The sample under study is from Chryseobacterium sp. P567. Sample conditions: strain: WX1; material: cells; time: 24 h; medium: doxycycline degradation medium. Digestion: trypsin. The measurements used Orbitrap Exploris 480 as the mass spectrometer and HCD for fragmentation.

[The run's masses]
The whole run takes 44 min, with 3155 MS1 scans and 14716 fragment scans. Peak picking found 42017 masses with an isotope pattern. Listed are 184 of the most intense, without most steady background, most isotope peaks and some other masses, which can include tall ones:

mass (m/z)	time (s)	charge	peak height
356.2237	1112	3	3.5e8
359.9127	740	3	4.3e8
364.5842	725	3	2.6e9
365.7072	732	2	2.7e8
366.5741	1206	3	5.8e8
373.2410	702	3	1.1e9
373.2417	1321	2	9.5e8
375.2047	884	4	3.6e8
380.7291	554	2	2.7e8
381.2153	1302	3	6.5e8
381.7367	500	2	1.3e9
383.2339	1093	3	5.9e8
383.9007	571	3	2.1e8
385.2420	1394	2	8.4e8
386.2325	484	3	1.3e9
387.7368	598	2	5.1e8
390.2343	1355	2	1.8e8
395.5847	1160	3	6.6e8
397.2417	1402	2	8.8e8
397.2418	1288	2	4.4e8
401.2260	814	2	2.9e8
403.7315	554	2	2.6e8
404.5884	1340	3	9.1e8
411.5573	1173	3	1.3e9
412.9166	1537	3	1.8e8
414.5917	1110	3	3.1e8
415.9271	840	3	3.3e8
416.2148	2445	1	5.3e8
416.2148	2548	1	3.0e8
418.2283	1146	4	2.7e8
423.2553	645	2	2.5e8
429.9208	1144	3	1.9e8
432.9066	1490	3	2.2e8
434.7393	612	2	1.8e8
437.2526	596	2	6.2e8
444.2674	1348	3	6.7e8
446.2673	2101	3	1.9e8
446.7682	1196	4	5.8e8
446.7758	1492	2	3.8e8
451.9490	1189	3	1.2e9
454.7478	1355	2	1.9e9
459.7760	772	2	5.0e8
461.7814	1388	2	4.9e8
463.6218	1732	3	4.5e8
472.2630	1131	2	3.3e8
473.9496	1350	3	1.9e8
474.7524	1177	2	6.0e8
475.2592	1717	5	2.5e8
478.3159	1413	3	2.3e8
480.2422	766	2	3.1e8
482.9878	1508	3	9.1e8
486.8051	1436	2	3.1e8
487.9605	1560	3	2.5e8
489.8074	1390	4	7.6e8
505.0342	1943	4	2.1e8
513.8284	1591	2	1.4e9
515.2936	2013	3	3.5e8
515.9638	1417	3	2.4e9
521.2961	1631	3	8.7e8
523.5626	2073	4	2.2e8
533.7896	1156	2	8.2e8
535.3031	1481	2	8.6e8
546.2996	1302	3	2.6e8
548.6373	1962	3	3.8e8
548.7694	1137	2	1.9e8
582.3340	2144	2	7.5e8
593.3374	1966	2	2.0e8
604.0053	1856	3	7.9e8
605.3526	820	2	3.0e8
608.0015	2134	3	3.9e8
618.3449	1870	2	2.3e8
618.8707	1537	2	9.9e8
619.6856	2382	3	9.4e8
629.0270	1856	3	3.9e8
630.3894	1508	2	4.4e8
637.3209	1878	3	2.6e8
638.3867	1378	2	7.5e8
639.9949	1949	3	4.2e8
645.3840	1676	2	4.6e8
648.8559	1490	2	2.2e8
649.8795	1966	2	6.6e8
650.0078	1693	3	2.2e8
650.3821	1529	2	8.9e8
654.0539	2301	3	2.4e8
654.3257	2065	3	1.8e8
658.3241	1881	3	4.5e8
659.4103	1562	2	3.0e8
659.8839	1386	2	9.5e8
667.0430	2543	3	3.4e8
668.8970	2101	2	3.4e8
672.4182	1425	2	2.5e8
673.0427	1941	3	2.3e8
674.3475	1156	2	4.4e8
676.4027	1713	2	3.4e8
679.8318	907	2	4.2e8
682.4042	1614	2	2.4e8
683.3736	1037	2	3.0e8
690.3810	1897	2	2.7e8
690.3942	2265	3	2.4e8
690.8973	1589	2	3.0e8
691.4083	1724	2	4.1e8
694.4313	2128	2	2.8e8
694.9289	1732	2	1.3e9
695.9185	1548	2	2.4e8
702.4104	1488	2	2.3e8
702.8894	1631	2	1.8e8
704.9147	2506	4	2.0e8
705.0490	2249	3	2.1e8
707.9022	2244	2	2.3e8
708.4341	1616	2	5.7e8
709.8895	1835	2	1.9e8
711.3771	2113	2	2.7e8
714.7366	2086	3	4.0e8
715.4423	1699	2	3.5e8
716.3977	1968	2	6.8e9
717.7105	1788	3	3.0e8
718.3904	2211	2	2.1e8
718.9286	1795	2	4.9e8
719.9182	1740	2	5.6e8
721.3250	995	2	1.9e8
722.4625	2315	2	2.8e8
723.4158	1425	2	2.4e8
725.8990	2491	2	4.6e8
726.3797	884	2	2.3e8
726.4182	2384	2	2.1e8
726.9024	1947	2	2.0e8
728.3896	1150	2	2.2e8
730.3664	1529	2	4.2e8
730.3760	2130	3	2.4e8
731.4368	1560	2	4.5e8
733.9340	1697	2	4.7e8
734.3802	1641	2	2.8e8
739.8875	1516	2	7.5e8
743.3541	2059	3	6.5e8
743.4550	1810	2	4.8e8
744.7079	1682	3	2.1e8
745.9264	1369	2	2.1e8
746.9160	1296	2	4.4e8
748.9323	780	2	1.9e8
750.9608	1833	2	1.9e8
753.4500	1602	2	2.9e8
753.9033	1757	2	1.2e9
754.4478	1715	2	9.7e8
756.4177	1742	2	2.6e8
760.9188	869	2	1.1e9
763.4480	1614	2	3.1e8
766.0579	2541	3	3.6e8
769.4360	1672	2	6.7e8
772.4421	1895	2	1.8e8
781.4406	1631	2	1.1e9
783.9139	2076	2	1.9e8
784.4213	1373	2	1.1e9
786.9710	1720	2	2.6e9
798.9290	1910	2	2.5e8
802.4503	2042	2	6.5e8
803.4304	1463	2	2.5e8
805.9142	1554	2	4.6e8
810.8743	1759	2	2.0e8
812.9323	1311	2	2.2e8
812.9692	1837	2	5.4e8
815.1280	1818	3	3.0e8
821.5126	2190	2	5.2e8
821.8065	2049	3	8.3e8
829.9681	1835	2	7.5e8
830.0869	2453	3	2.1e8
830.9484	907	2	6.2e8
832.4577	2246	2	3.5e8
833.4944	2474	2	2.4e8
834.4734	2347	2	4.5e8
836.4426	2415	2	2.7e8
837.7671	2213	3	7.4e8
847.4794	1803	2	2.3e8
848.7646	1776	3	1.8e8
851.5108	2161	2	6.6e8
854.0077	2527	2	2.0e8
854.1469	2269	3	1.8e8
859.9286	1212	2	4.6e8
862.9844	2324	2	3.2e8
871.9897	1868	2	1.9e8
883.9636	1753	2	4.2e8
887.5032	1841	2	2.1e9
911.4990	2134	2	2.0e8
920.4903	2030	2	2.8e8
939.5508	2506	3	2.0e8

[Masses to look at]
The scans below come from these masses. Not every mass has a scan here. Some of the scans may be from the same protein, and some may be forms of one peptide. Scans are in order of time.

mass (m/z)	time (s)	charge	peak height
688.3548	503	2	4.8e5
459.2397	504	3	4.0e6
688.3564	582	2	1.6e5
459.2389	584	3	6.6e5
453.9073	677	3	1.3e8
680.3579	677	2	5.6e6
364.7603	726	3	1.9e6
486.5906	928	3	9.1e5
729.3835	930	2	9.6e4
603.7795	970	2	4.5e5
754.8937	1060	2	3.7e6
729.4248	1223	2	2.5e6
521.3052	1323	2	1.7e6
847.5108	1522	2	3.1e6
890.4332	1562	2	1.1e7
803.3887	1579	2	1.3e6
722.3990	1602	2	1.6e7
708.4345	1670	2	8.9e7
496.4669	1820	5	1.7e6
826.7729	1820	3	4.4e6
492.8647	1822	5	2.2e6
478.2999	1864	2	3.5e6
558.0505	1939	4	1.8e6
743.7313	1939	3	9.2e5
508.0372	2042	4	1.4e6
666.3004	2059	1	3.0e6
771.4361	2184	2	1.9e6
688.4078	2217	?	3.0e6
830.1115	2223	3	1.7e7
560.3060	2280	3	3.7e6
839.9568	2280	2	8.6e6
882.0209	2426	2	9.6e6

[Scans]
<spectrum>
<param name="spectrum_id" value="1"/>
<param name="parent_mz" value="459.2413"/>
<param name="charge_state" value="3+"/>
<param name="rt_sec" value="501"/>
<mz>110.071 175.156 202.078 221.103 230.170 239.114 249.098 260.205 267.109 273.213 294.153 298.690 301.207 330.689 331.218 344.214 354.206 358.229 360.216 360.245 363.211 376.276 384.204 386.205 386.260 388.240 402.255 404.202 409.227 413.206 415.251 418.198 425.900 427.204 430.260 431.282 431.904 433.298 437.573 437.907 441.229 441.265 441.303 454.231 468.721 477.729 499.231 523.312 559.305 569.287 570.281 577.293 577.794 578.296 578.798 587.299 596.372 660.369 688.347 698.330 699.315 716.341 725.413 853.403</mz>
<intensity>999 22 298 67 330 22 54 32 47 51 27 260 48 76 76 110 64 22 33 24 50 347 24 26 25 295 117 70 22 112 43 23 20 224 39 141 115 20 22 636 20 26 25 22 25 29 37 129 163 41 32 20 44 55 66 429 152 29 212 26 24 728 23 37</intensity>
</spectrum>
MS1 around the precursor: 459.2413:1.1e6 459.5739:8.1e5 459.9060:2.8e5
What it could be:
1) [TMT6plex]-NNEEHM[Oxidation]K[TMT6plex], probability 90%
From: Bifunctional purine biosynthesis protein PurH (purH, A0A411DM61, Chryseobacterium indologenes)
Peak annotations: 376.276 = y1; 523.312 = y2; 660.369 = y3; 330.689 = y3^2; 344.214 = b1; 587.299 = b3; 716.341 = b4; 853.403 = b5; 427.204 = b5^2; 596.372 = y3-CH4SO; 298.690 = y3-CH4SO^2; 725.413 = y4-CH4SO; 386.205 = y4-H2O^2; 441.229 = b2-NH3; 569.287 = b3-H2O; 698.330 = b4-H2O; 699.315 = b4-NH3; 418.198 = b5-H2O^2; 430.260 = a2; 559.305 = a3; 688.347 = a4; 437.907 = precursor-CH4SO^3; 239.114 = int(EH-CO); 249.098 = int(EH-H2O); 267.109 = int(EH); 110.071 = imm(H); 230.170 = tag ion

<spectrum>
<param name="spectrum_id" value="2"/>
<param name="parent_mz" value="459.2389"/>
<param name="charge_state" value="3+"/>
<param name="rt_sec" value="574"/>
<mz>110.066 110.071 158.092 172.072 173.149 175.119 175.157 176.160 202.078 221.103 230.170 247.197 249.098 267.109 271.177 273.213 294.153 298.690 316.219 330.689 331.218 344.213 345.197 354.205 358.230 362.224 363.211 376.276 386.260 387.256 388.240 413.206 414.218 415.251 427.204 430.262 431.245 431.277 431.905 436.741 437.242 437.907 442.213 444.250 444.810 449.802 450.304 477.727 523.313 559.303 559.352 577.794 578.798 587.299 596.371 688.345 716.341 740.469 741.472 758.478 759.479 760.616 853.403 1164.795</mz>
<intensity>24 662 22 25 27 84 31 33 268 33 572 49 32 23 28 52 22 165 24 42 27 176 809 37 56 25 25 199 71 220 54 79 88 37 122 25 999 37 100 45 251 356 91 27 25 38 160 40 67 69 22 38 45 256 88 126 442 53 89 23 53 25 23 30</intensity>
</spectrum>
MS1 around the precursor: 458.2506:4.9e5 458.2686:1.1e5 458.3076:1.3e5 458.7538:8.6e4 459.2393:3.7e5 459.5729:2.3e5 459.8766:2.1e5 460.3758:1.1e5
Same precursor as scan 1. Shared peaks include scan 1's b1, b3, b4, b5, b5^2, y1, y2 and y3^2.
What it could be:
1) [TMT6plex]-NNEEHM[Oxidation]K[TMT6plex], probability 98%
From: Bifunctional purine biosynthesis protein PurH (purH, A0A411DM61, Chryseobacterium indologenes)
Peak annotations: 376.276 = y1; 523.313 = y2; 330.689 = y3^2; 344.213 = b1; 587.299 = b3; 716.341 = b4; 853.403 = b5; 427.204 = b5^2; 596.371 = y3-CH4SO; 298.690 = y3-CH4SO^2; 316.219 = a1; 430.262 = a2; 559.303 = a3; 688.345 = a4; 437.907 = precursor-CH4SO^3; 110.071 = imm(H); 230.170 = tag ion

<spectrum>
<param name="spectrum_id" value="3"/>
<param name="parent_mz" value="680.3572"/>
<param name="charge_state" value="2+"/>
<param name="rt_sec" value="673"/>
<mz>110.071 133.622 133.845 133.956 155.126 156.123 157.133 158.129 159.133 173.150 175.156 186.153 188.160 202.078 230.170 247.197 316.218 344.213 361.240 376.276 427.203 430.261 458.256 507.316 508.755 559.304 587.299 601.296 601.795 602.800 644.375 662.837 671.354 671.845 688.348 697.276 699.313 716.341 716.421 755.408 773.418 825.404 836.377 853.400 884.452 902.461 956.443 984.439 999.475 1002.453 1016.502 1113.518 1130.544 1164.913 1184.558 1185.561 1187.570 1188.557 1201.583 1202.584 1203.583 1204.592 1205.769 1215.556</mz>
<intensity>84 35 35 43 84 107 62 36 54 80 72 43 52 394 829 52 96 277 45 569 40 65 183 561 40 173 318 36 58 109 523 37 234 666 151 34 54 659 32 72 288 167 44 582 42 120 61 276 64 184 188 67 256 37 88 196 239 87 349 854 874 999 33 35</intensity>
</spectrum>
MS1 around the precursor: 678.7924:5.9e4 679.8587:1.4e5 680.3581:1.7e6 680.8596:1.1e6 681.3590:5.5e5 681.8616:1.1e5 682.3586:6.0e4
Compared with scan 2, the neutral mass is about 16.00 Da lighter. Shared peaks include scan 2's b1, b3, b4, b5, b5^2 and y1. Shifted by that mass: scan 2's y2 to 507.316.
What it could be:
1) [TMT6plex]-NNEEHMK[TMT6plex], probability 99%
From: Bifunctional purine biosynthesis protein PurH (purH, A0A411DM61, Chryseobacterium indologenes)
Peak annotations: 376.276 = y1; 507.316 = y2; 644.375 = y3; 773.418 = y4; 902.461 = y5; 1016.502 = y6; 508.755 = y6^2; 344.213 = b1; 458.256 = b2; 587.299 = b3; 716.341 = b4; 853.400 = b5; 427.203 = b5^2; 984.439 = b6; 755.408 = y4-H2O; 884.452 = y5-H2O; 999.475 = y6-NH3; 699.313 = b4-NH3; 836.377 = b5-NH3; 316.218 = a1; 430.261 = a2; 559.304 = a3; 688.348 = a4; 825.404 = a5; 956.443 = a6; 671.354 = precursor-H2O^2; 671.845 = precursor-NH3^2; 110.071 = imm(H); 230.170 = tag ion

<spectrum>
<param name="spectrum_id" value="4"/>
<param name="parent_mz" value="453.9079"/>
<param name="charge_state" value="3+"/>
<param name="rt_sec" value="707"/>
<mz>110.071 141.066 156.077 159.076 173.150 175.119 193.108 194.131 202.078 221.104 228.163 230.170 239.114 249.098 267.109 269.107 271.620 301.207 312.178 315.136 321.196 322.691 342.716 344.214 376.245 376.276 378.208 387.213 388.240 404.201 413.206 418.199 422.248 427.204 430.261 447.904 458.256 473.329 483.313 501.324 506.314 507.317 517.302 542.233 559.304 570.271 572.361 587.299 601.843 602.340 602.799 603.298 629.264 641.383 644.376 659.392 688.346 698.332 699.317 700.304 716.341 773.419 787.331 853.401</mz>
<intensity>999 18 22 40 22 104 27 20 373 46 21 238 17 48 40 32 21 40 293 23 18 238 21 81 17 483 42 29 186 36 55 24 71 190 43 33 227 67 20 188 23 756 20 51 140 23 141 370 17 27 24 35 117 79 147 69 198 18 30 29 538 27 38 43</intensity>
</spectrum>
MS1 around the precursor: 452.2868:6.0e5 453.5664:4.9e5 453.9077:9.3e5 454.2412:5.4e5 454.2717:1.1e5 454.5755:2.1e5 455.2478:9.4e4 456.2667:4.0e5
The same neutral mass as scan 3, in a different charge state. Recurring here: scan 3's b3, b4, b5, b5^2, y1, y2, y3 and y4.
What it could be:
1) [TMT6plex]-NNEEHMK[TMT6plex], probability 99%
From: Bifunctional purine biosynthesis protein PurH (purH, A0A411DM61, Chryseobacterium indologenes)
Peak annotations: 376.276 = y1; 507.317 = y2; 644.376 = y3; 322.691 = y3^2; 773.419 = y4; 387.213 = y4^2; 344.214 = b1; 458.256 = b2; 587.299 = b3; 716.341 = b4; 853.401 = b5; 427.204 = b5^2; 378.208 = y4-H2O^2; 570.271 = b3-NH3; 698.332 = b4-H2O; 699.317 = b4-NH3; 418.199 = b5-H2O^2; 430.261 = a2; 559.304 = a3; 688.346 = a4; 447.904 = precursor-H2O^3; 239.114 = int(EH-CO); 249.098 = int(EH-H2O); 267.109 = int(EH); 269.107 = int(HM); 110.071 = imm(H); 230.170 = tag ion

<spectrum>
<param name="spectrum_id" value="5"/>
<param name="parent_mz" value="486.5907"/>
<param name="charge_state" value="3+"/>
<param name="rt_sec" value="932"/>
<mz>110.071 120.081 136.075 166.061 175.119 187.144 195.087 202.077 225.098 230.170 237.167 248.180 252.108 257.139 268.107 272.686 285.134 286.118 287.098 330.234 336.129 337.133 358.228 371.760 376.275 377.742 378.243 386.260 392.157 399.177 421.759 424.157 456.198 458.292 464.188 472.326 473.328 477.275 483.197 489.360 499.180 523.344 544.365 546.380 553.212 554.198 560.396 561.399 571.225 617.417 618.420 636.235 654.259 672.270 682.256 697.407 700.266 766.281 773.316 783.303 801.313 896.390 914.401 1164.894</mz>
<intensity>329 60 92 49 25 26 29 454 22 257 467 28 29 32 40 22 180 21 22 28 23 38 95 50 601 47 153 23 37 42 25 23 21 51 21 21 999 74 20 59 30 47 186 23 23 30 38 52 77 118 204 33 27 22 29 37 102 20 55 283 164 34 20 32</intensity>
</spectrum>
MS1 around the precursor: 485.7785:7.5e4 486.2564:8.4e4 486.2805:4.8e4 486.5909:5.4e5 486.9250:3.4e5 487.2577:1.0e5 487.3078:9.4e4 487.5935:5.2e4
What it could be:
1) FHNGDETIAPK[TMT6plex], probability 99%
From: HD domain-containing protein (EU348_05200, A0A411DJS5, Chryseobacterium indologenes)
Peak annotations: 376.275 = y1; 473.328 = y2; 237.167 = y2^2; 544.365 = y3; 272.686 = y3^2; 285.134 = b2; 399.177 = b3; 456.198 = b4; 571.225 = b5; 286.118 = b5^2; 700.266 = b6; 801.313 = b7; 914.401 = b8; 553.212 = b5-H2O; 554.198 = b5-NH3; 682.256 = b6-H2O; 783.303 = b7-H2O; 392.157 = b7-H2O^2; 896.390 = b8-H2O; 257.139 = a2; 672.270 = a6; 773.316 = a7; 252.108 = int(HN); 287.098 = int(NGD); 424.157 = int(HNGD); 110.071 = imm(H); 120.081 = imm(F); 230.170 = tag ion

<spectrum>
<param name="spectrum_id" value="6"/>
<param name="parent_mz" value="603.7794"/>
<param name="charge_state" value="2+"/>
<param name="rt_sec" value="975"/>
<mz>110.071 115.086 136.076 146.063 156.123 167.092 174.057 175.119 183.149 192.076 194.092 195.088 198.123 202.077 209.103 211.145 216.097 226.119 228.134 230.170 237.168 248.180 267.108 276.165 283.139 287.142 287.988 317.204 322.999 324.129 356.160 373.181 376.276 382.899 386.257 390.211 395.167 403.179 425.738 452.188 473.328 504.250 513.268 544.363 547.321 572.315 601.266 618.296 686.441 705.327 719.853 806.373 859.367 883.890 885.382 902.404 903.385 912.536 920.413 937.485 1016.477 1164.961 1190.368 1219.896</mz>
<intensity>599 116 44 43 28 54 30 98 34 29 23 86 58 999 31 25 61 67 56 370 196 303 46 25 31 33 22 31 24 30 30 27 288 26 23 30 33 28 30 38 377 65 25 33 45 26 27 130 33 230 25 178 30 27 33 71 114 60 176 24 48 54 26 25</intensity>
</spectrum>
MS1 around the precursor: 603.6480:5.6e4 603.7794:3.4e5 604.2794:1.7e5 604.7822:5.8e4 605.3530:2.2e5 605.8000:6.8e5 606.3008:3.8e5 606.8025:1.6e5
What it could be:
1) [Acetyl]-MLNTSNNNTR, probability 99%
From: Ribonuclease inhibitor (EU348_03135, A0A411DIJ4, Chryseobacterium indologenes)
Peak annotations: 175.119 = y1; 276.165 = y2; 390.211 = y3; 504.250 = y4; 618.296 = y5; 705.327 = y6; 806.373 = y7; 920.413 = y8; 174.057 = b1; 287.142 = b2; 373.181 = y3-NH3; 601.266 = y5-NH3; 902.404 = y8-H2O; 903.385 = y8-NH3; 1016.477 = y9-NH3; 146.063 = a1

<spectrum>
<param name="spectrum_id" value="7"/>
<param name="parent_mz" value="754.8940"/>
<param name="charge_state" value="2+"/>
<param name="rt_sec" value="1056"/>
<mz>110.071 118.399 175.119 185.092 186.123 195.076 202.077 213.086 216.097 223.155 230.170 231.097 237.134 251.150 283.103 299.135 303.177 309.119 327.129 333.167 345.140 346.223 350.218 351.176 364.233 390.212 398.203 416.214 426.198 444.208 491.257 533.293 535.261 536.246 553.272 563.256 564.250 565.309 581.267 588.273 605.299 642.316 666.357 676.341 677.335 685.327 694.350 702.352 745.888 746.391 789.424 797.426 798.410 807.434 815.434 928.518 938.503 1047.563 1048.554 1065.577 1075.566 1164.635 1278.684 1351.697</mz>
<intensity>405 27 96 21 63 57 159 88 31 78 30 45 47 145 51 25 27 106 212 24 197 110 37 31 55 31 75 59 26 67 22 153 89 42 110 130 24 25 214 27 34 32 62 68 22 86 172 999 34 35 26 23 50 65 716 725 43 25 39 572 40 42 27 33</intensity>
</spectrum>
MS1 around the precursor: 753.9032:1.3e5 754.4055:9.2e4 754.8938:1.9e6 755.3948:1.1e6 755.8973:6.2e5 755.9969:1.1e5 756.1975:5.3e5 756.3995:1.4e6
What it could be:
1) ETNVHLLPNTSGAR, probability 99%
From: Thiazole synthase (thiG, A0AAD1DVE6, Chryseobacterium indologenes)
Peak annotations: 175.119 = y1; 303.177 = y3; 390.212 = y4; 491.257 = y5; 605.299 = y6; 702.352 = y7; 815.434 = y8; 928.518 = y9; 1065.577 = y10; 533.293 = y10^2; 1278.684 = y12; 231.097 = b2; 345.140 = b3; 444.208 = b4; 581.267 = b5; 694.350 = b6; 807.434 = b7; 588.273 = y6-NH3; 685.327 = y7-NH3; 797.426 = y8-H2O; 798.410 = y8-NH3; 1047.563 = y10-H2O; 1048.554 = y10-NH3; 213.086 = b2-H2O; 327.129 = b3-H2O; 426.198 = b4-H2O; 563.256 = b5-H2O; 676.341 = b6-H2O; 789.424 = b7-H2O; 416.214 = a4; 553.272 = a5; 666.357 = a6; 745.888 = precursor-H2O^2; 216.097 = int(TN); 223.155 = int(HL-CO); 237.134 = int(VH); 251.150 = int(HL); 350.218 = int(VHL); 351.176 = int(NVH); 364.233 = int(HLL); 110.071 = imm(H); 746.391 = precursor-H2O^2 isotope

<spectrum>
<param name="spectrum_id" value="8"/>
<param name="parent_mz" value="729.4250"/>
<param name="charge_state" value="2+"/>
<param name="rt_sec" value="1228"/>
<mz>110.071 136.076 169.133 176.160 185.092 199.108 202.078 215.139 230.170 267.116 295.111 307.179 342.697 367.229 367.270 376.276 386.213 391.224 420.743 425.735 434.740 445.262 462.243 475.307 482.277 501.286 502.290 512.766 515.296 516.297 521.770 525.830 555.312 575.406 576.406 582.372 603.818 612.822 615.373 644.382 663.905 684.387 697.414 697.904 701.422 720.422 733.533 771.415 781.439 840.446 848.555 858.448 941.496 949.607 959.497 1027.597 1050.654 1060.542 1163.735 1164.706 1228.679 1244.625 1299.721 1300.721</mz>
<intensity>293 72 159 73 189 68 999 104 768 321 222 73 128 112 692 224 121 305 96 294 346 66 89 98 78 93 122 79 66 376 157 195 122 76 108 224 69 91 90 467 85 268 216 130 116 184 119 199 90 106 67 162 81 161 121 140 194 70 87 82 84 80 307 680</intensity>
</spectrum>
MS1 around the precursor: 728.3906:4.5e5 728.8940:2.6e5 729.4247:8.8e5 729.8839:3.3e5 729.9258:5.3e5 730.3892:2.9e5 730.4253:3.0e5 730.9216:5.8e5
What it could be:
1) MYLTTDK[TMT6plex]K[TMT6plex], probability 99%
From: Small ribosomal subunit protein uS15 (rpsO, A0A411DQR4, Chryseobacterium indologenes)
Peak annotations: 376.276 = y1; 733.533 = y2; 848.555 = y3; 949.607 = y4; 475.307 = y4^2; 1050.654 = y5; 525.830 = y5^2; 1163.735 = y6; 582.372 = y6^2; 663.905 = y7^2; 295.111 = b2; 267.116 = a2; 720.422 = precursor-H2O^2; 136.076 = imm(Y); 230.170 = tag ion

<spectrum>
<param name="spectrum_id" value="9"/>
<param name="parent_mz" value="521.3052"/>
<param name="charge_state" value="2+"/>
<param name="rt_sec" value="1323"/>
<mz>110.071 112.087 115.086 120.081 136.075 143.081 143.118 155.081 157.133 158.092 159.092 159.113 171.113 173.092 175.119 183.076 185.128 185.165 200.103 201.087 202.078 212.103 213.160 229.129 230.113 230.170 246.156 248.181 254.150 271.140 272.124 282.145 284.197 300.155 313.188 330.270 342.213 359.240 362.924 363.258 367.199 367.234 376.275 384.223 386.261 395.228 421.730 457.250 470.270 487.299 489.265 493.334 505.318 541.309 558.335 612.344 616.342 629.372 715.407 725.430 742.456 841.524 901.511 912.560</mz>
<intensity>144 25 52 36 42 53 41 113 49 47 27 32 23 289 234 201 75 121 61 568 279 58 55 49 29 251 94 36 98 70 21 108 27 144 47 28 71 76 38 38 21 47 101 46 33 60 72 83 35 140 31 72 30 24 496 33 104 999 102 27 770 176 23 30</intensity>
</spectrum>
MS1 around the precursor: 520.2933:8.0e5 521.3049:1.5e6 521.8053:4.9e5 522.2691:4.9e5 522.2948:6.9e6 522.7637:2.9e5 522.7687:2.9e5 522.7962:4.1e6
What it could be:
1) EAVLAAQLAR, probability 99%
From: Thiazole synthase (thiG, A0AAD1DVE6, Chryseobacterium indologenes)
Peak annotations: 175.119 = y1; 246.156 = y2; 359.240 = y3; 487.299 = y4; 558.335 = y5; 629.372 = y6; 742.456 = y7; 841.524 = y8; 912.560 = y9; 201.087 = b2; 300.155 = b3; 158.092 = y1-NH3; 229.129 = y2-NH3; 342.213 = y3-NH3; 470.270 = y4-NH3; 541.309 = y5-NH3; 612.344 = y6-NH3; 725.430 = y7-NH3; 183.076 = b2-H2O; 282.145 = b3-H2O; 395.228 = b4-H2O; 173.092 = a2; 115.086 = int(AA-CO); 143.081 = int(AA); 143.118 = int(AV-CO); 157.133 = int(LA-CO); 171.113 = int(AV); 185.128 = int(LA); 185.165 = int(VL-CO); 200.103 = int(AQ); 213.160 = int(VL); 271.140 = int(AAQ); 284.197 = int(AVL); 313.188 = int(AQL); 384.223 = int(LAAQ); 112.087 = imm(R-NH3)

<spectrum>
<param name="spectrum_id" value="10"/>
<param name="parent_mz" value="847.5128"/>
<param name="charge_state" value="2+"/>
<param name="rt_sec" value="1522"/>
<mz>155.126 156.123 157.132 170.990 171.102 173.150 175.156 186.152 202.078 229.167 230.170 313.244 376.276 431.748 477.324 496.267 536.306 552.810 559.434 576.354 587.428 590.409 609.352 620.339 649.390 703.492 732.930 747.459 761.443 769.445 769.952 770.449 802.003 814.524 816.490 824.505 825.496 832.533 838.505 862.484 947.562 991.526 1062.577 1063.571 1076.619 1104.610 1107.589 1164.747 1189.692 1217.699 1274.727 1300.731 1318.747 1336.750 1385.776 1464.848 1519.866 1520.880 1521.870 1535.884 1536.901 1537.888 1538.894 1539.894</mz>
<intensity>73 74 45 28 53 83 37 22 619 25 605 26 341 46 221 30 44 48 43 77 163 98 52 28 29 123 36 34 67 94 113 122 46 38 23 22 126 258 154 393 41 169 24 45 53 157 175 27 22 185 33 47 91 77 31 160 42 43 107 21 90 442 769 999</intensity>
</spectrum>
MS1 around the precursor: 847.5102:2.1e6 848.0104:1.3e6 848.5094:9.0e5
What it could be:
1) [TMT6plex]-K[TMT6plex]C[Carbamidomethyl]DELLTK[TMT6plex], probability 99%
From: Ferritin-like domain-containing protein (EU348_22210, A0A411DTP0, Chryseobacterium indologenes)
Peak annotations: 376.276 = y1; 477.324 = y2; 590.409 = y3; 703.492 = y4; 832.533 = y5; 947.562 = y6; 1107.589 = y7; 587.428 = b1; 747.459 = b2; 862.484 = b3; 991.526 = b4; 496.267 = b4^2; 1104.610 = b5; 552.810 = b5^2; 1217.699 = b6; 609.352 = b6^2; 1318.747 = b7; 814.524 = y5-H2O; 1300.731 = b7-H2O; 559.434 = a1; 1076.619 = a5; 838.505 = precursor-H2O^2; 230.170 = tag ion

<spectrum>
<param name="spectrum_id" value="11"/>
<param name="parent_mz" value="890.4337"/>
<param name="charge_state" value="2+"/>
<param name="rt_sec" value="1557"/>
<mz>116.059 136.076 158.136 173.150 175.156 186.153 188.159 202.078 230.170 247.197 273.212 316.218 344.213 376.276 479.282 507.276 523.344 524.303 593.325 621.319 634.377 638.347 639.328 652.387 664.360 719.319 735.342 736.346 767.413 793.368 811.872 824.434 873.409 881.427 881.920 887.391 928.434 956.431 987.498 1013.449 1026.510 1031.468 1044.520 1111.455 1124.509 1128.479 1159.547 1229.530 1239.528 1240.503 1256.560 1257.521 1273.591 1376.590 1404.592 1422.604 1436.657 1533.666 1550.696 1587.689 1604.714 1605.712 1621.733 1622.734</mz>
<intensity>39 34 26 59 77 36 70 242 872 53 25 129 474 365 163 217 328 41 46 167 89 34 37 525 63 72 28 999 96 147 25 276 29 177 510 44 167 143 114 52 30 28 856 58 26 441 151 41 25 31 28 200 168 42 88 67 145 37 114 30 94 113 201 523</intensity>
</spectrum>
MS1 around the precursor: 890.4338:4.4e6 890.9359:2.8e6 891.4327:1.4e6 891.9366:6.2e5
What it could be:
1) [TMT6plex]-NYNDGYGDEFK[TMT6plex], probability 99%
From: Outer membrane protein assembly factor (EU348_22005, A0A411DTM6, Chryseobacterium indologenes)
Peak annotations: 376.276 = y1; 523.344 = y2; 652.387 = y3; 767.413 = y4; 824.434 = y5; 987.498 = y6; 1044.520 = y7; 1159.547 = y8; 1273.591 = y9; 1436.657 = y10; 344.213 = b1; 507.276 = b2; 621.319 = b3; 736.346 = b4; 793.368 = b5; 956.431 = b6; 1013.449 = b7; 1128.479 = b8; 1257.521 = b9; 1404.592 = b10; 634.377 = y3-H2O; 1026.510 = y7-H2O; 1256.560 = y9-NH3; 719.319 = b4-NH3; 1111.455 = b8-NH3; 1240.503 = b9-NH3; 316.218 = a1; 479.282 = a2; 593.325 = a3; 928.434 = a6; 1229.530 = a9; 1376.590 = a10; 881.427 = precursor-H2O^2; 881.920 = precursor-NH3^2; 136.076 = imm(Y); 230.170 = tag ion

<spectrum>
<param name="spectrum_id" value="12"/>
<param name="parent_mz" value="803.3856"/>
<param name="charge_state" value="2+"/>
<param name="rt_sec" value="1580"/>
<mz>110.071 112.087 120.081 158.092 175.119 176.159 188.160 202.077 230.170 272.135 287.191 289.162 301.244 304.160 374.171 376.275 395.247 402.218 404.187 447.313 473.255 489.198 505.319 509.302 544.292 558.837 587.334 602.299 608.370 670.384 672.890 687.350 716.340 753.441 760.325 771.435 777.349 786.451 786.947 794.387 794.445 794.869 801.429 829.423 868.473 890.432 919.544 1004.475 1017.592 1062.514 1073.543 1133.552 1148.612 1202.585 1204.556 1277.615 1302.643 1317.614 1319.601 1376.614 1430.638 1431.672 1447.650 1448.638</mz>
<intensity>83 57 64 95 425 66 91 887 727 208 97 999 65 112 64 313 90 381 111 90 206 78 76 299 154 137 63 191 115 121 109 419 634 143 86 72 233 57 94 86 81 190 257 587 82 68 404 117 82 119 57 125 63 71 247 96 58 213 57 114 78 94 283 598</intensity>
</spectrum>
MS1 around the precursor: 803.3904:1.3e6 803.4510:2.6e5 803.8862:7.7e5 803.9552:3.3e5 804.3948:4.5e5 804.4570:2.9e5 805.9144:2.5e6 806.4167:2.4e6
What it could be:
1) [TMT6plex]-GDAENLPFEDNR, probability 99%
From: Demethylmenaquinone methyltransferase (menG, A0A0N0IXK3, Chryseobacterium indologenes)
Peak annotations: 175.119 = y1; 289.162 = y2; 404.187 = y3; 777.349 = y6; 890.432 = y7; 1004.475 = y8; 1204.556 = y10; 287.191 = b1; 402.218 = b2; 473.255 = b3; 602.299 = b4; 716.340 = b5; 829.423 = b6; 1073.543 = b8; 1202.585 = b9; 1317.614 = b10; 158.092 = y1-NH3; 272.135 = y2-NH3; 760.325 = y6-NH3; 801.429 = a6; 794.387 = precursor-H2O^2; 794.869 = precursor-NH3^2; 374.171 = int(PFE); 489.198 = int(PFED); 112.087 = imm(R-NH3); 120.081 = imm(F); 230.170 = tag ion

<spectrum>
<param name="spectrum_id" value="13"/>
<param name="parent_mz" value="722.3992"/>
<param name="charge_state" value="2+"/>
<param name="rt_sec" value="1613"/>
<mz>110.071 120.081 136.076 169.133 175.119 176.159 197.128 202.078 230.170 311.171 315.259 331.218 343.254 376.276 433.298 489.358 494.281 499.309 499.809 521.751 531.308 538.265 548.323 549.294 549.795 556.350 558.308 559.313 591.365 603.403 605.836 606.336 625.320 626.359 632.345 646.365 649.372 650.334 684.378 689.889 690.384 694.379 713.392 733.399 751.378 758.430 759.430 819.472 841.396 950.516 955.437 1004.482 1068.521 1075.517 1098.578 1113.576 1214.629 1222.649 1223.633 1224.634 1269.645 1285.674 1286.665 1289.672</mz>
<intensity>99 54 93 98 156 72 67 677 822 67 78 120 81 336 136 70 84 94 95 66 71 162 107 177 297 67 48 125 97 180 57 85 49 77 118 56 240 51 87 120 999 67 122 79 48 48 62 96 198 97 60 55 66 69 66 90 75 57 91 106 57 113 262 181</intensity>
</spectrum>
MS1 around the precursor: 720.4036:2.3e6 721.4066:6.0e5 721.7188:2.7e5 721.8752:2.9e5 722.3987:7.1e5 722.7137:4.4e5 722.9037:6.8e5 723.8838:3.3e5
What it could be:
1) [TMT6plex]-TYMTDNLK[TMT6plex], probability 98%
From: Outer membrane protein assembly factor (EU348_22005, A0A411DTM6, Chryseobacterium indologenes)
Peak annotations: 376.276 = y1; 489.358 = y2; 603.403 = y3; 819.472 = y5; 950.516 = y6; 1113.576 = y7; 331.218 = b1; 494.281 = b2; 625.320 = b3; 841.396 = b5; 955.437 = b6; 1068.521 = b7; 713.392 = precursor-H2O^2; 136.076 = imm(Y); 230.170 = tag ion

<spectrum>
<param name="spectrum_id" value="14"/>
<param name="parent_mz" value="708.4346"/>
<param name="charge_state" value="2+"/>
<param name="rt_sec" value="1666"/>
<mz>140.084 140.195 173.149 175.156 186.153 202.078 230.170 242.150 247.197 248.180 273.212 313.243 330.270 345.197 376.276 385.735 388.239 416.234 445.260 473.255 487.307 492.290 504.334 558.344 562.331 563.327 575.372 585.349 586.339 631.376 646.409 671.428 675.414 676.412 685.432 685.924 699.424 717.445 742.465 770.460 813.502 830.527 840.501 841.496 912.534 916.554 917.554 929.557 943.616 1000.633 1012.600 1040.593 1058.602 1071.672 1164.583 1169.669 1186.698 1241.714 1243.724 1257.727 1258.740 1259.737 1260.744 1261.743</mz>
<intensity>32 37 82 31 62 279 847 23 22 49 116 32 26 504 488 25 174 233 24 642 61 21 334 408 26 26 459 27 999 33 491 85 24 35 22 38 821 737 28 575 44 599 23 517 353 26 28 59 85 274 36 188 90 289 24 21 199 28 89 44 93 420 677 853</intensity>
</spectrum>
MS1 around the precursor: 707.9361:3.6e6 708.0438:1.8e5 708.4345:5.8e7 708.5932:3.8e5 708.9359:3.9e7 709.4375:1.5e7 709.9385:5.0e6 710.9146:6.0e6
What it could be:
1) [TMT6plex]-DAGIIAAAQK[TMT6plex], probability 99%
From: Ferritin-like domain-containing protein (EU348_22210, A0A411DTP0, Chryseobacterium indologenes)
Peak annotations: 376.276 = y1; 504.334 = y2; 575.372 = y3; 646.409 = y4; 717.445 = y5; 830.527 = y6; 943.616 = y7; 1000.633 = y8; 1071.672 = y9; 345.197 = b1; 416.234 = b2; 473.255 = b3; 586.339 = b4; 699.424 = b5; 770.460 = b6; 841.496 = b7; 912.534 = b8; 1040.593 = b9; 487.307 = y2-NH3; 558.344 = y3-NH3; 813.502 = y6-NH3; 388.239 = a2; 445.260 = a3; 671.428 = a5; 742.465 = a6; 1012.600 = a9; 242.150 = int(AGI); 230.170 = tag ion

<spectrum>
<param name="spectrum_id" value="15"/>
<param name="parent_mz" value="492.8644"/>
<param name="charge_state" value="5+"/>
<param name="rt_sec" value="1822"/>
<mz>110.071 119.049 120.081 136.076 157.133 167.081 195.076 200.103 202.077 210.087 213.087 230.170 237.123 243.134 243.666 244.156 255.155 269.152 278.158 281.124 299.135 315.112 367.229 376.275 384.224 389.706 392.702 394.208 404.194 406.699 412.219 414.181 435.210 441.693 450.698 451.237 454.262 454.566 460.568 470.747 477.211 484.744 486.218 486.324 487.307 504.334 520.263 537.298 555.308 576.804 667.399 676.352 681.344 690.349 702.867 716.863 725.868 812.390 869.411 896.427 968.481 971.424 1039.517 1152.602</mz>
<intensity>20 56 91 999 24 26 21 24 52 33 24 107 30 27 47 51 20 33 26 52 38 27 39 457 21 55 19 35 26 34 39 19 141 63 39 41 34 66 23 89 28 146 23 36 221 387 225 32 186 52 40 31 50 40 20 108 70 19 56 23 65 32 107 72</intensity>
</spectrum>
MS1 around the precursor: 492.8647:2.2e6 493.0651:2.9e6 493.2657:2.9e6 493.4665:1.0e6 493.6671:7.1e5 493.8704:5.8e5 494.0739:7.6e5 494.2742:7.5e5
What it could be:
1) [TMT6plex]-HSTPC[Carbamidomethyl]GVAIGT[Dehydrated]SALETYQK[TMT6plex], probability 50%
2) [TMT6plex]-HSTPC[Carbamidomethyl]GVAIGTS[Dehydrated]ALETYQK[TMT6plex], probability 40%
These differ only in where the modification sits.
From: Bifunctional purine biosynthesis protein PurH (purH, A0A411DM61, Chryseobacterium indologenes)
Peak annotations (top candidate): 376.275 = y1; 504.334 = y2; 667.399 = y3; 367.229 = b1; 454.262 = b2; 555.308 = b3; 278.158 = b3^2; 812.390 = b5; 406.699 = b5^2; 869.411 = b6; 435.210 = b6^2; 968.481 = b7; 484.744 = b7^2; 1039.517 = b8; 520.263 = b8^2; 1152.602 = b9; 576.804 = b9^2; 690.349 = b12^2; 725.868 = b13^2; 486.324 = y2-H2O; 487.307 = y2-NH3; 244.156 = y2-NH3^2; 537.298 = b3-H2O; 269.152 = b3-H2O^2; 681.344 = b12-H2O^2; 716.863 = b13-H2O^2; 243.134 = int(LE); 299.135 = int(GT[Dehydrated]SA); 315.112 = int(PC[Carbamidomethyl]G); 414.181 = int(PC[Carbamidomethyl]GV); 110.071 = imm(H); 136.076 = imm(Y); 230.170 = tag ion

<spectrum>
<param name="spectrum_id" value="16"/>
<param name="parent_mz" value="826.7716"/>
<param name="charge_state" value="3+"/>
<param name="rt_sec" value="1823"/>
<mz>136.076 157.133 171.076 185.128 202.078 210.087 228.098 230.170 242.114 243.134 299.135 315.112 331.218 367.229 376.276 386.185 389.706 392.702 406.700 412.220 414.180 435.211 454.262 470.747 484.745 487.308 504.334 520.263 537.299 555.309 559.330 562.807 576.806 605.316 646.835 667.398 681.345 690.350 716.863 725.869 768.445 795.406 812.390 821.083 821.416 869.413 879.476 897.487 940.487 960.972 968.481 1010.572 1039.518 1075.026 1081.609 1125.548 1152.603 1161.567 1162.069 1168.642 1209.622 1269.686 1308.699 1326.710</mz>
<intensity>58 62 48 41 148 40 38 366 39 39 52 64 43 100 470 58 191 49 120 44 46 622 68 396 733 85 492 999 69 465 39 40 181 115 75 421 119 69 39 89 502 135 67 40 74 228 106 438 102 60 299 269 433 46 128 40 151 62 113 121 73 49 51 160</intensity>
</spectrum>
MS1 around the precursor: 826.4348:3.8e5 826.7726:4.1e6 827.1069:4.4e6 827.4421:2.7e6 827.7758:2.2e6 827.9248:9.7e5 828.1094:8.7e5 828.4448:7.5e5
What it could be:
1) [TMT6plex]-HSTPC[Carbamidomethyl]GVAIGTSALETYQK[TMT6plex], probability 99%
From: Bifunctional purine biosynthesis protein PurH (purH, A0A411DM61, Chryseobacterium indologenes)
Peak annotations: 376.276 = y1; 504.334 = y2; 667.398 = y3; 768.445 = y4; 897.487 = y5; 1010.572 = y6; 1081.609 = y7; 1168.642 = y8; 1269.686 = y9; 1326.710 = y10; 367.229 = b1; 454.262 = b2; 555.309 = b3; 812.390 = b5; 406.700 = b5^2; 869.413 = b6; 435.211 = b6^2; 968.481 = b7; 484.745 = b7^2; 1039.518 = b8; 520.263 = b8^2; 1152.603 = b9; 576.806 = b9^2; 1209.622 = b10; 605.316 = b10^2; 487.308 = y2-NH3; 879.476 = y5-H2O; 1308.699 = y10-H2O; 537.299 = b3-H2O; 646.835 = b11-H2O^2; 690.350 = b12-H2O^2; 725.869 = b13-H2O^2; 940.487 = a7; 157.133 = int(AI-CO); 185.128 = int(AI); 243.134 = int(LE); 315.112 = int(PC[Carbamidomethyl]G); 414.180 = int(PC[Carbamidomethyl]GV); 136.076 = imm(Y); 230.170 = tag ion

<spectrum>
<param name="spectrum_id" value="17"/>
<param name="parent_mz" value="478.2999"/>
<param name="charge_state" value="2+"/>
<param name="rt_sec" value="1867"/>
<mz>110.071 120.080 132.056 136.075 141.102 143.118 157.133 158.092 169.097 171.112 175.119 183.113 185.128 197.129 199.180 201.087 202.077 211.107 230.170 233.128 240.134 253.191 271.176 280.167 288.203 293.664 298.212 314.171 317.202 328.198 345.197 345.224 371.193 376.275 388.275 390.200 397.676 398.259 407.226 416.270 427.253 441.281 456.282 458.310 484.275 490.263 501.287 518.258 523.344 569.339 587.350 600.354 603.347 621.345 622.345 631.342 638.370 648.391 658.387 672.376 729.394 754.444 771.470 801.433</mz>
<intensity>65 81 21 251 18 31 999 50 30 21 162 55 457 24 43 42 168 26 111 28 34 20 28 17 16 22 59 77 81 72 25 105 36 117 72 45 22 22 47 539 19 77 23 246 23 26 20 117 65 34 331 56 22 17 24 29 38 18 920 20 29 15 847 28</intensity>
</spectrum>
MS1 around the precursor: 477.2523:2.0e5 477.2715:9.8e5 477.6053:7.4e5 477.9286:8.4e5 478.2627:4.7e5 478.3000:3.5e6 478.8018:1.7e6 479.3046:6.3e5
What it could be:
1) AIIAELGLR, probability 99%
From: Small ribosomal subunit protein uS15 (rpsO, A0A411DQR4, Chryseobacterium indologenes)
Peak annotations: 175.119 = y1; 288.203 = y2; 345.224 = y3; 458.310 = y4; 587.350 = y5; 658.387 = y6; 771.470 = y7; 185.128 = b2; 298.212 = b3; 158.092 = y1-NH3; 271.176 = y2-NH3; 328.198 = y3-NH3; 441.281 = y4-NH3; 569.339 = y5-H2O; 754.444 = y7-NH3; 157.133 = a2; 143.118 = int(LG-CO); 171.112 = int(LG); 201.087 = int(AE); 314.171 = int(IAE); 371.193 = int(AELG); 427.253 = int(IIAE)

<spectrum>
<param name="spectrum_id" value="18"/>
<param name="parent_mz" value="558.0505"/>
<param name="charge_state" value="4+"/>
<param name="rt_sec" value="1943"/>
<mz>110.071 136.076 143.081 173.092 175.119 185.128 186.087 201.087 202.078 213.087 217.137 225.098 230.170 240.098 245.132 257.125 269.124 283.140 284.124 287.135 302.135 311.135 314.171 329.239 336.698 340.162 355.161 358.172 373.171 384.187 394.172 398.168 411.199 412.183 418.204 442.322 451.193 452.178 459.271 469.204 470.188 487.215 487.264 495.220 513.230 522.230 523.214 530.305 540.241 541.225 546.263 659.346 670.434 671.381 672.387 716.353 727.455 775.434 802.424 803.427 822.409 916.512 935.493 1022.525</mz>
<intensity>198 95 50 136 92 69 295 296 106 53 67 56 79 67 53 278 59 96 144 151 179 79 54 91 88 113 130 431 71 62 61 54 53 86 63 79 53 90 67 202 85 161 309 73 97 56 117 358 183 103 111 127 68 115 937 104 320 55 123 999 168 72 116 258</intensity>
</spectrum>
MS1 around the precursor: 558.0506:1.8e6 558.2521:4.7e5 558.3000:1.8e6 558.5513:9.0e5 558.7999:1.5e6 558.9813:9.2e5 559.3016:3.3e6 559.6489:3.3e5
What it could be:
1) [TMT6plex]-VLDIGAGAGSHSLYLQNER, probability 99%
From: Class I SAM-dependent methyltransferase (EU348_09350, A0A411DLY7, Chryseobacterium indologenes)
Peak annotations: 175.119 = y1; 418.204 = y3; 546.263 = y4; 659.346 = y5; 822.409 = y6; 935.493 = y7; 1022.525 = y8; 716.353 = y13^2; 329.239 = b1; 442.322 = b2; 670.434 = b4; 727.455 = b5; 287.135 = y2-NH3; 186.087 = int(GAG); 257.125 = int(GAGA); 110.071 = imm(H); 136.076 = imm(Y); 230.170 = tag ion

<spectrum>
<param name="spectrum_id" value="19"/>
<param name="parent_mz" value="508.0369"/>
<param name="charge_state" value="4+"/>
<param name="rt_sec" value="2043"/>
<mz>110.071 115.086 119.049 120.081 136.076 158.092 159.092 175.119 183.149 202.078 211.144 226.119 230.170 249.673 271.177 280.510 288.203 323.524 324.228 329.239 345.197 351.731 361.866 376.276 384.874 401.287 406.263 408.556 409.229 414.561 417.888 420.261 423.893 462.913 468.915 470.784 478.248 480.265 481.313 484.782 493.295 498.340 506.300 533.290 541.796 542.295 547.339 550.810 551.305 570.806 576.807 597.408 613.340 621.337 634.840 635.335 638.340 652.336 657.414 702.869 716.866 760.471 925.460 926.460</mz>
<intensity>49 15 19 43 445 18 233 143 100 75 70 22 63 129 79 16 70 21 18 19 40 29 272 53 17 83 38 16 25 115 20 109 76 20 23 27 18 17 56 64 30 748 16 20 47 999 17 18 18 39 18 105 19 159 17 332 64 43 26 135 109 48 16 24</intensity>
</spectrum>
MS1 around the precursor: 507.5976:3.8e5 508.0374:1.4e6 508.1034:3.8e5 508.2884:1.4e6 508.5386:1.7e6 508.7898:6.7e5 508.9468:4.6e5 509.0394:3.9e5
What it could be:
1) [TMT6plex]-DK[TMT6plex]HEDWYVPILR, probability 99%
From: Chloride channel protein (EU348_07630, A0A411DL01, Chryseobacterium indologenes)
Peak annotations: 175.119 = y1; 288.203 = y2; 401.287 = y3; 498.340 = y4; 249.673 = y4^2; 597.408 = y5; 760.471 = y6; 345.197 = b1; 351.731 = b2^2; 420.261 = b3^2; 280.510 = b3^3; 484.782 = b4^2; 323.524 = b4^3; 542.295 = b5^2; 361.866 = b5^3; 635.335 = b6^2; 423.893 = b6^3; 716.866 = b7^2; 478.248 = b7^3; 158.092 = y1-NH3; 271.177 = y2-NH3; 481.313 = y4-NH3; 533.290 = b5-H2O^2; 183.149 = int(PI-CO); 211.144 = int(PI); 324.228 = int(PIL); 110.071 = imm(H); 136.076 = imm(Y); 159.092 = imm(W); 230.170 = tag ion

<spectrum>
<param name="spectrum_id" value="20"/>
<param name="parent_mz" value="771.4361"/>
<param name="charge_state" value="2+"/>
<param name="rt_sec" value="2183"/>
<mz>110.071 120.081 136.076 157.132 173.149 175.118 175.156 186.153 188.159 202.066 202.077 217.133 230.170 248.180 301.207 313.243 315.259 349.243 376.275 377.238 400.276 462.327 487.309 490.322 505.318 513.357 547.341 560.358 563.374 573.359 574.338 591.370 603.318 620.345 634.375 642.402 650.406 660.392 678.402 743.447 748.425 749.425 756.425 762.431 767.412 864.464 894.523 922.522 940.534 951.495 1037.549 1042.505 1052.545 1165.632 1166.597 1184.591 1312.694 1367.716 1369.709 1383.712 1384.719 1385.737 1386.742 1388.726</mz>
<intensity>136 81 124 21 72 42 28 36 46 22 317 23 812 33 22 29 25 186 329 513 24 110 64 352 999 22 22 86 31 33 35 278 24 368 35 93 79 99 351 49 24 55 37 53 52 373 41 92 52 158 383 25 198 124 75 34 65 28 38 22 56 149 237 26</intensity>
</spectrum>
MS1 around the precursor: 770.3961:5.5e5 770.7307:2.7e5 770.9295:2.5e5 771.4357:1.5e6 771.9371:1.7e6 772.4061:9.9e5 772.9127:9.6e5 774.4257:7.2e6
What it could be:
1) [TMT6plex]-FLTSLMDEK[TMT6plex], probability 85%
2) another sequence or form, probability 15%
Peak annotations: 376.275 = y1; 505.318 = y2; 620.345 = y3; 864.464 = y5; 951.495 = y6; 1052.545 = y7; 1165.632 = y8; 377.238 = b1; 490.322 = b2; 591.370 = b3; 678.402 = b4; 922.522 = b6; 1037.549 = b7; 1166.597 = b8; 487.309 = y2-H2O; 603.318 = y3-NH3; 573.359 = b3-H2O; 660.392 = b4-H2O; 349.243 = a1; 462.327 = a2; 563.374 = a3; 650.406 = a4; 762.431 = precursor-H2O^2; 120.081 = imm(F); 230.170 = tag ion

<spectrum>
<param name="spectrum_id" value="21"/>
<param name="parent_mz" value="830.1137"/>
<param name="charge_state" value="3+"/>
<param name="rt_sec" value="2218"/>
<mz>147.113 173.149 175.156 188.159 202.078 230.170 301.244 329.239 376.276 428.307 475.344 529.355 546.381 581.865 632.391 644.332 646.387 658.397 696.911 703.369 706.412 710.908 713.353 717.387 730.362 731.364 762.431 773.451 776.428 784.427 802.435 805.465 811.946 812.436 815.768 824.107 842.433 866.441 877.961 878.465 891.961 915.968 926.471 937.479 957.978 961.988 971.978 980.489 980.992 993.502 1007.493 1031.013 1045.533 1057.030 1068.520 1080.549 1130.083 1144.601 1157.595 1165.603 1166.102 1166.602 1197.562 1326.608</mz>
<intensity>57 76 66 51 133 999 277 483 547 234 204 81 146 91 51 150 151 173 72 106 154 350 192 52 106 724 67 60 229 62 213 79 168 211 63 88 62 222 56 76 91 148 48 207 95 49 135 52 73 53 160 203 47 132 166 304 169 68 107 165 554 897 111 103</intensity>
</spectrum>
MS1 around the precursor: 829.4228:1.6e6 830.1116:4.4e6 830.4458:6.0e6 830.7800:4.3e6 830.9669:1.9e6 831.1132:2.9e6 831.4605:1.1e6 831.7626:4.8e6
What it could be:
1) [TMT6plex]-VVTEFK[TMT6plex]EEMAC[Carbamidomethyl]C[Carbamidomethyl]AVK[TMT6plex], probability 99%
From: Bifunctional purine biosynthesis protein PurH (purH, A0A411DM61, Chryseobacterium indologenes)
Peak annotations: 376.276 = y1; 475.344 = y2; 546.381 = y3; 706.412 = y4; 866.441 = y5; 937.479 = y6; 1068.520 = y7; 1197.562 = y8; 1326.608 = y9; 842.433 = y10^2; 915.968 = y11^2; 980.489 = y12^2; 1031.013 = y13^2; 1080.549 = y14^2; 329.239 = b1; 428.307 = b2; 529.355 = b3; 658.397 = b4; 805.465 = b5; 581.865 = b6^2; 646.387 = b7^2; 710.908 = b8^2; 776.428 = b9^2; 811.946 = b10^2; 891.961 = b11^2; 971.978 = b12^2; 1007.493 = b13^2; 1057.030 = b14^2; 301.244 = a1; 824.107 = precursor-H2O^3; 230.170 = tag ion; 980.992 = y12^2 isotope

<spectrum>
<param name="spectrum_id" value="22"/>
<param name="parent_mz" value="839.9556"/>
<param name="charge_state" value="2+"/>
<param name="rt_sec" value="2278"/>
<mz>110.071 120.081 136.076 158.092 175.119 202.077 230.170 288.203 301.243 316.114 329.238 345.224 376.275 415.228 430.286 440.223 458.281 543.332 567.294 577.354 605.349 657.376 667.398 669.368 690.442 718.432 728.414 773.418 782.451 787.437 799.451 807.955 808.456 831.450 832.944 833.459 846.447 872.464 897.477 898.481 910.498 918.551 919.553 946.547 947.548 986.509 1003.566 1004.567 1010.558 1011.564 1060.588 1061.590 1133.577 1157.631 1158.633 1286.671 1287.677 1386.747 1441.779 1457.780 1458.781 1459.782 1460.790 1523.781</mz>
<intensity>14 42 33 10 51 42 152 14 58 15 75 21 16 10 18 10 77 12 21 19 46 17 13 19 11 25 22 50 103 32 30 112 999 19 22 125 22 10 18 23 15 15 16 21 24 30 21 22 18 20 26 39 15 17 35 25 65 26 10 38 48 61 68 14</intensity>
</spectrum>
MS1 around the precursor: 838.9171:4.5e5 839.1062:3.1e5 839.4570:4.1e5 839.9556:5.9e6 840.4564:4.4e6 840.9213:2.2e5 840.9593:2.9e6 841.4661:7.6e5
What it could be:
1) [TMT6plex]-VEFIDIGGPSM[Oxidation]LR, probability 99%
From: Bifunctional purine biosynthesis protein PurH (purH, A0A411DM61, Chryseobacterium indologenes)
Peak annotations: 175.119 = y1; 288.203 = y2; 846.447 = y8; 329.238 = b1; 458.281 = b2; 605.349 = b3; 718.432 = b4; 833.459 = b5; 946.547 = b6; 1003.566 = b7; 1060.588 = b8; 1157.631 = b9; 158.092 = y1-NH3; 669.368 = y7-CH4SO; 782.451 = y8-CH4SO; 897.477 = y9-CH4SO; 1010.558 = y10-CH4SO; 1286.671 = y12-CH4SO; 301.243 = a1; 430.286 = a2; 577.354 = a3; 690.442 = a4; 918.551 = a6; 807.955 = precursor-CH4SO^2; 120.081 = imm(F); 230.170 = tag ion; 919.553 = a6 isotope; 947.548 = b6 isotope; 1004.567 = b7 isotope; 1011.564 = y10-CH4SO isotope

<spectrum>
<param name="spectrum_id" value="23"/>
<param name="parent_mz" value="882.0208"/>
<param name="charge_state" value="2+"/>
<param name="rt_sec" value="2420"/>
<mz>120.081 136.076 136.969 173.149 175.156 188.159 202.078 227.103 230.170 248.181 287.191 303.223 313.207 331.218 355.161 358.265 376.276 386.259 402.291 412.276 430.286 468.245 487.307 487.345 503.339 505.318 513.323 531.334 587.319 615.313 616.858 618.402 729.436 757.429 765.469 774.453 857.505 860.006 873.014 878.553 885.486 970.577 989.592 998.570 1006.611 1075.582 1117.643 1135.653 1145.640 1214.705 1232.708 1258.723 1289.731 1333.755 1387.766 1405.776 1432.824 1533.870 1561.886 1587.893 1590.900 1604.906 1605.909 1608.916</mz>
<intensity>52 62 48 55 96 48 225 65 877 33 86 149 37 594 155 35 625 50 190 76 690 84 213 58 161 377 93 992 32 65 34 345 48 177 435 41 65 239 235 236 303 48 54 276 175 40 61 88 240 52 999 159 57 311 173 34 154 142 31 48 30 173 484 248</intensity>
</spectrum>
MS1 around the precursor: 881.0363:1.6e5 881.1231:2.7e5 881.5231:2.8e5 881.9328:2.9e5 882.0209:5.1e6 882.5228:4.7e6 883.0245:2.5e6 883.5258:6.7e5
What it could be:
1) [TMT6plex]-TVTPEQLFLEK[TMT6plex], probability 99%
From: Nitroreductase (EU348_05305, A0A411DJU4, Chryseobacterium indologenes)
Peak annotations: 376.276 = y1; 505.318 = y2; 618.402 = y3; 765.469 = y4; 878.553 = y5; 1006.611 = y6; 1135.653 = y7; 1232.708 = y8; 616.858 = y8^2; 1333.755 = y9; 1432.824 = y10; 331.218 = b1; 430.286 = b2; 531.334 = b3; 757.429 = b5; 885.486 = b6; 998.570 = b7; 1145.640 = b8; 1258.723 = b9; 1387.766 = b10; 358.265 = y1-H2O; 487.307 = y2-H2O; 989.592 = y6-NH3; 1117.643 = y7-H2O; 1214.705 = y8-H2O; 412.276 = b2-H2O; 513.323 = b3-H2O; 303.223 = a1; 402.291 = a2; 503.339 = a3; 729.436 = a5; 970.577 = a7; 873.014 = precursor-H2O^2; 227.103 = int(PE); 355.161 = int(PEQ); 468.245 = int(PEQL); 615.313 = int(PEQLF); 120.081 = imm(F); 230.170 = tag ion

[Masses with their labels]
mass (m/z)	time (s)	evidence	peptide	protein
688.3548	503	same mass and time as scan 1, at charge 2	[TMT6plex]-NNEEHM[Oxidation]K[TMT6plex]	purH
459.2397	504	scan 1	[TMT6plex]-NNEEHM[Oxidation]K[TMT6plex]	purH
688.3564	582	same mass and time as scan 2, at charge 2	[TMT6plex]-NNEEHM[Oxidation]K[TMT6plex]	purH
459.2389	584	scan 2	[TMT6plex]-NNEEHM[Oxidation]K[TMT6plex]	purH
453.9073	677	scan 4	[TMT6plex]-NNEEHMK[TMT6plex]	purH
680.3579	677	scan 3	[TMT6plex]-NNEEHMK[TMT6plex]	purH
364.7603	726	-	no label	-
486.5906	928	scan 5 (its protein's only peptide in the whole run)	FHNGDETIAPK[TMT6plex]	HD domain-containing protein (A0A411DJS5) (rests on one peptide)
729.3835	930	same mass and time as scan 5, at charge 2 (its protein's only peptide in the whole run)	FHNGDETIAPK[TMT6plex]	HD domain-containing protein (A0A411DJS5) (rests on one peptide)
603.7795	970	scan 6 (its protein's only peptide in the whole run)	[Acetyl]-MLNTSNNNTR	Ribonuclease inhibitor (A0A411DIJ4) (rests on one peptide)
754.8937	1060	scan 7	ETNVHLLPNTSGAR	thiG
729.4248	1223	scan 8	MYLTTDK[TMT6plex]K[TMT6plex]	rpsO
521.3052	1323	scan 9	EAVLAAQLAR	thiG
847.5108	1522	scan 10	[TMT6plex]-K[TMT6plex]C[Carbamidomethyl]DELLTK[TMT6plex]	Ferritin-like domain-containing protein (A0A411DTP0)
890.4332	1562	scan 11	[TMT6plex]-NYNDGYGDEFK[TMT6plex]	Outer membrane protein assembly factor (A0A411DTM6)
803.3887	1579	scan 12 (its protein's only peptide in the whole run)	[TMT6plex]-GDAENLPFEDNR	menG (rests on one peptide)
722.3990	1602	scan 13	[TMT6plex]-TYMTDNLK[TMT6plex]	Outer membrane protein assembly factor (A0A411DTM6)
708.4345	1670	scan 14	[TMT6plex]-DAGIIAAAQK[TMT6plex]	Ferritin-like domain-containing protein (A0A411DTP0)
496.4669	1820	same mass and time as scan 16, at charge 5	[TMT6plex]-HSTPC[Carbamidomethyl]GVAIGTSALETYQK[TMT6plex]	purH
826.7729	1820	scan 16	[TMT6plex]-HSTPC[Carbamidomethyl]GVAIGTSALETYQK[TMT6plex]	purH
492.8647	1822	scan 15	[TMT6plex]-HSTPC[Carbamidomethyl]GVAIGT[Dehydrated]SALETYQK[TMT6plex] (site uncertain)	purH
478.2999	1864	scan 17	AIIAELGLR	rpsO
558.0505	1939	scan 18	[TMT6plex]-VLDIGAGAGSHSLYLQNER	Class I SAM-dependent methyltransferase (A0A411DLY7)
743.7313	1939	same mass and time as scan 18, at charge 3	[TMT6plex]-VLDIGAGAGSHSLYLQNER	Class I SAM-dependent methyltransferase (A0A411DLY7)
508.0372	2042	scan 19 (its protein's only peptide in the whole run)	[TMT6plex]-DK[TMT6plex]HEDWYVPILR	Chloride channel protein (A0A411DL01) (rests on one peptide)
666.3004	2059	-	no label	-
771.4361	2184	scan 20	[TMT6plex]-FLTSLMDEK[TMT6plex]	-
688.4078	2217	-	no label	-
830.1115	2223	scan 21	[TMT6plex]-VVTEFK[TMT6plex]EEMAC[Carbamidomethyl]C[Carbamidomethyl]AVK[TMT6plex]	purH
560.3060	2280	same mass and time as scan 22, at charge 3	[TMT6plex]-VEFIDIGGPSM[Oxidation]LR	purH
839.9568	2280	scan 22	[TMT6plex]-VEFIDIGGPSM[Oxidation]LR	purH
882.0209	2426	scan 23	[TMT6plex]-TVTPEQLFLEK[TMT6plex]	Nitroreductase (A0A411DJU4)

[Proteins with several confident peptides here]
- Scans 1, 2, 3, 4, 15, 16, 21 and 22: 4 peptides of Bifunctional purine biosynthesis protein PurH (purH, A0A411DM61, Chryseobacterium indologenes). These scans cover residues 80-86, 120-132 and 256-289 of its 505 residues.
- Scans 7 and 9: 2 peptides of Thiazole synthase (thiG, A0AAD1DVE6, Chryseobacterium indologenes). These scans cover residues 64-77 and 81-90 of its 259 residues.
- Scans 8 and 17: 2 peptides of Small ribosomal subunit protein uS15 (rpsO, A0A411DQR4, Chryseobacterium indologenes). These scans cover residues 1-8 and 80-88 of its 89 residues.
- Scans 10 and 14: 2 peptides of Ferritin-like domain-containing protein (EU348_22210, A0A411DTP0, Chryseobacterium indologenes). These scans cover residues 126-135 and 172-179 of its 190 residues.
- Scans 11 and 13: 2 peptides of Outer membrane protein assembly factor (EU348_22005, A0A411DTM6, Chryseobacterium indologenes). These scans cover residues 757-764 and 795-805 of its 869 residues.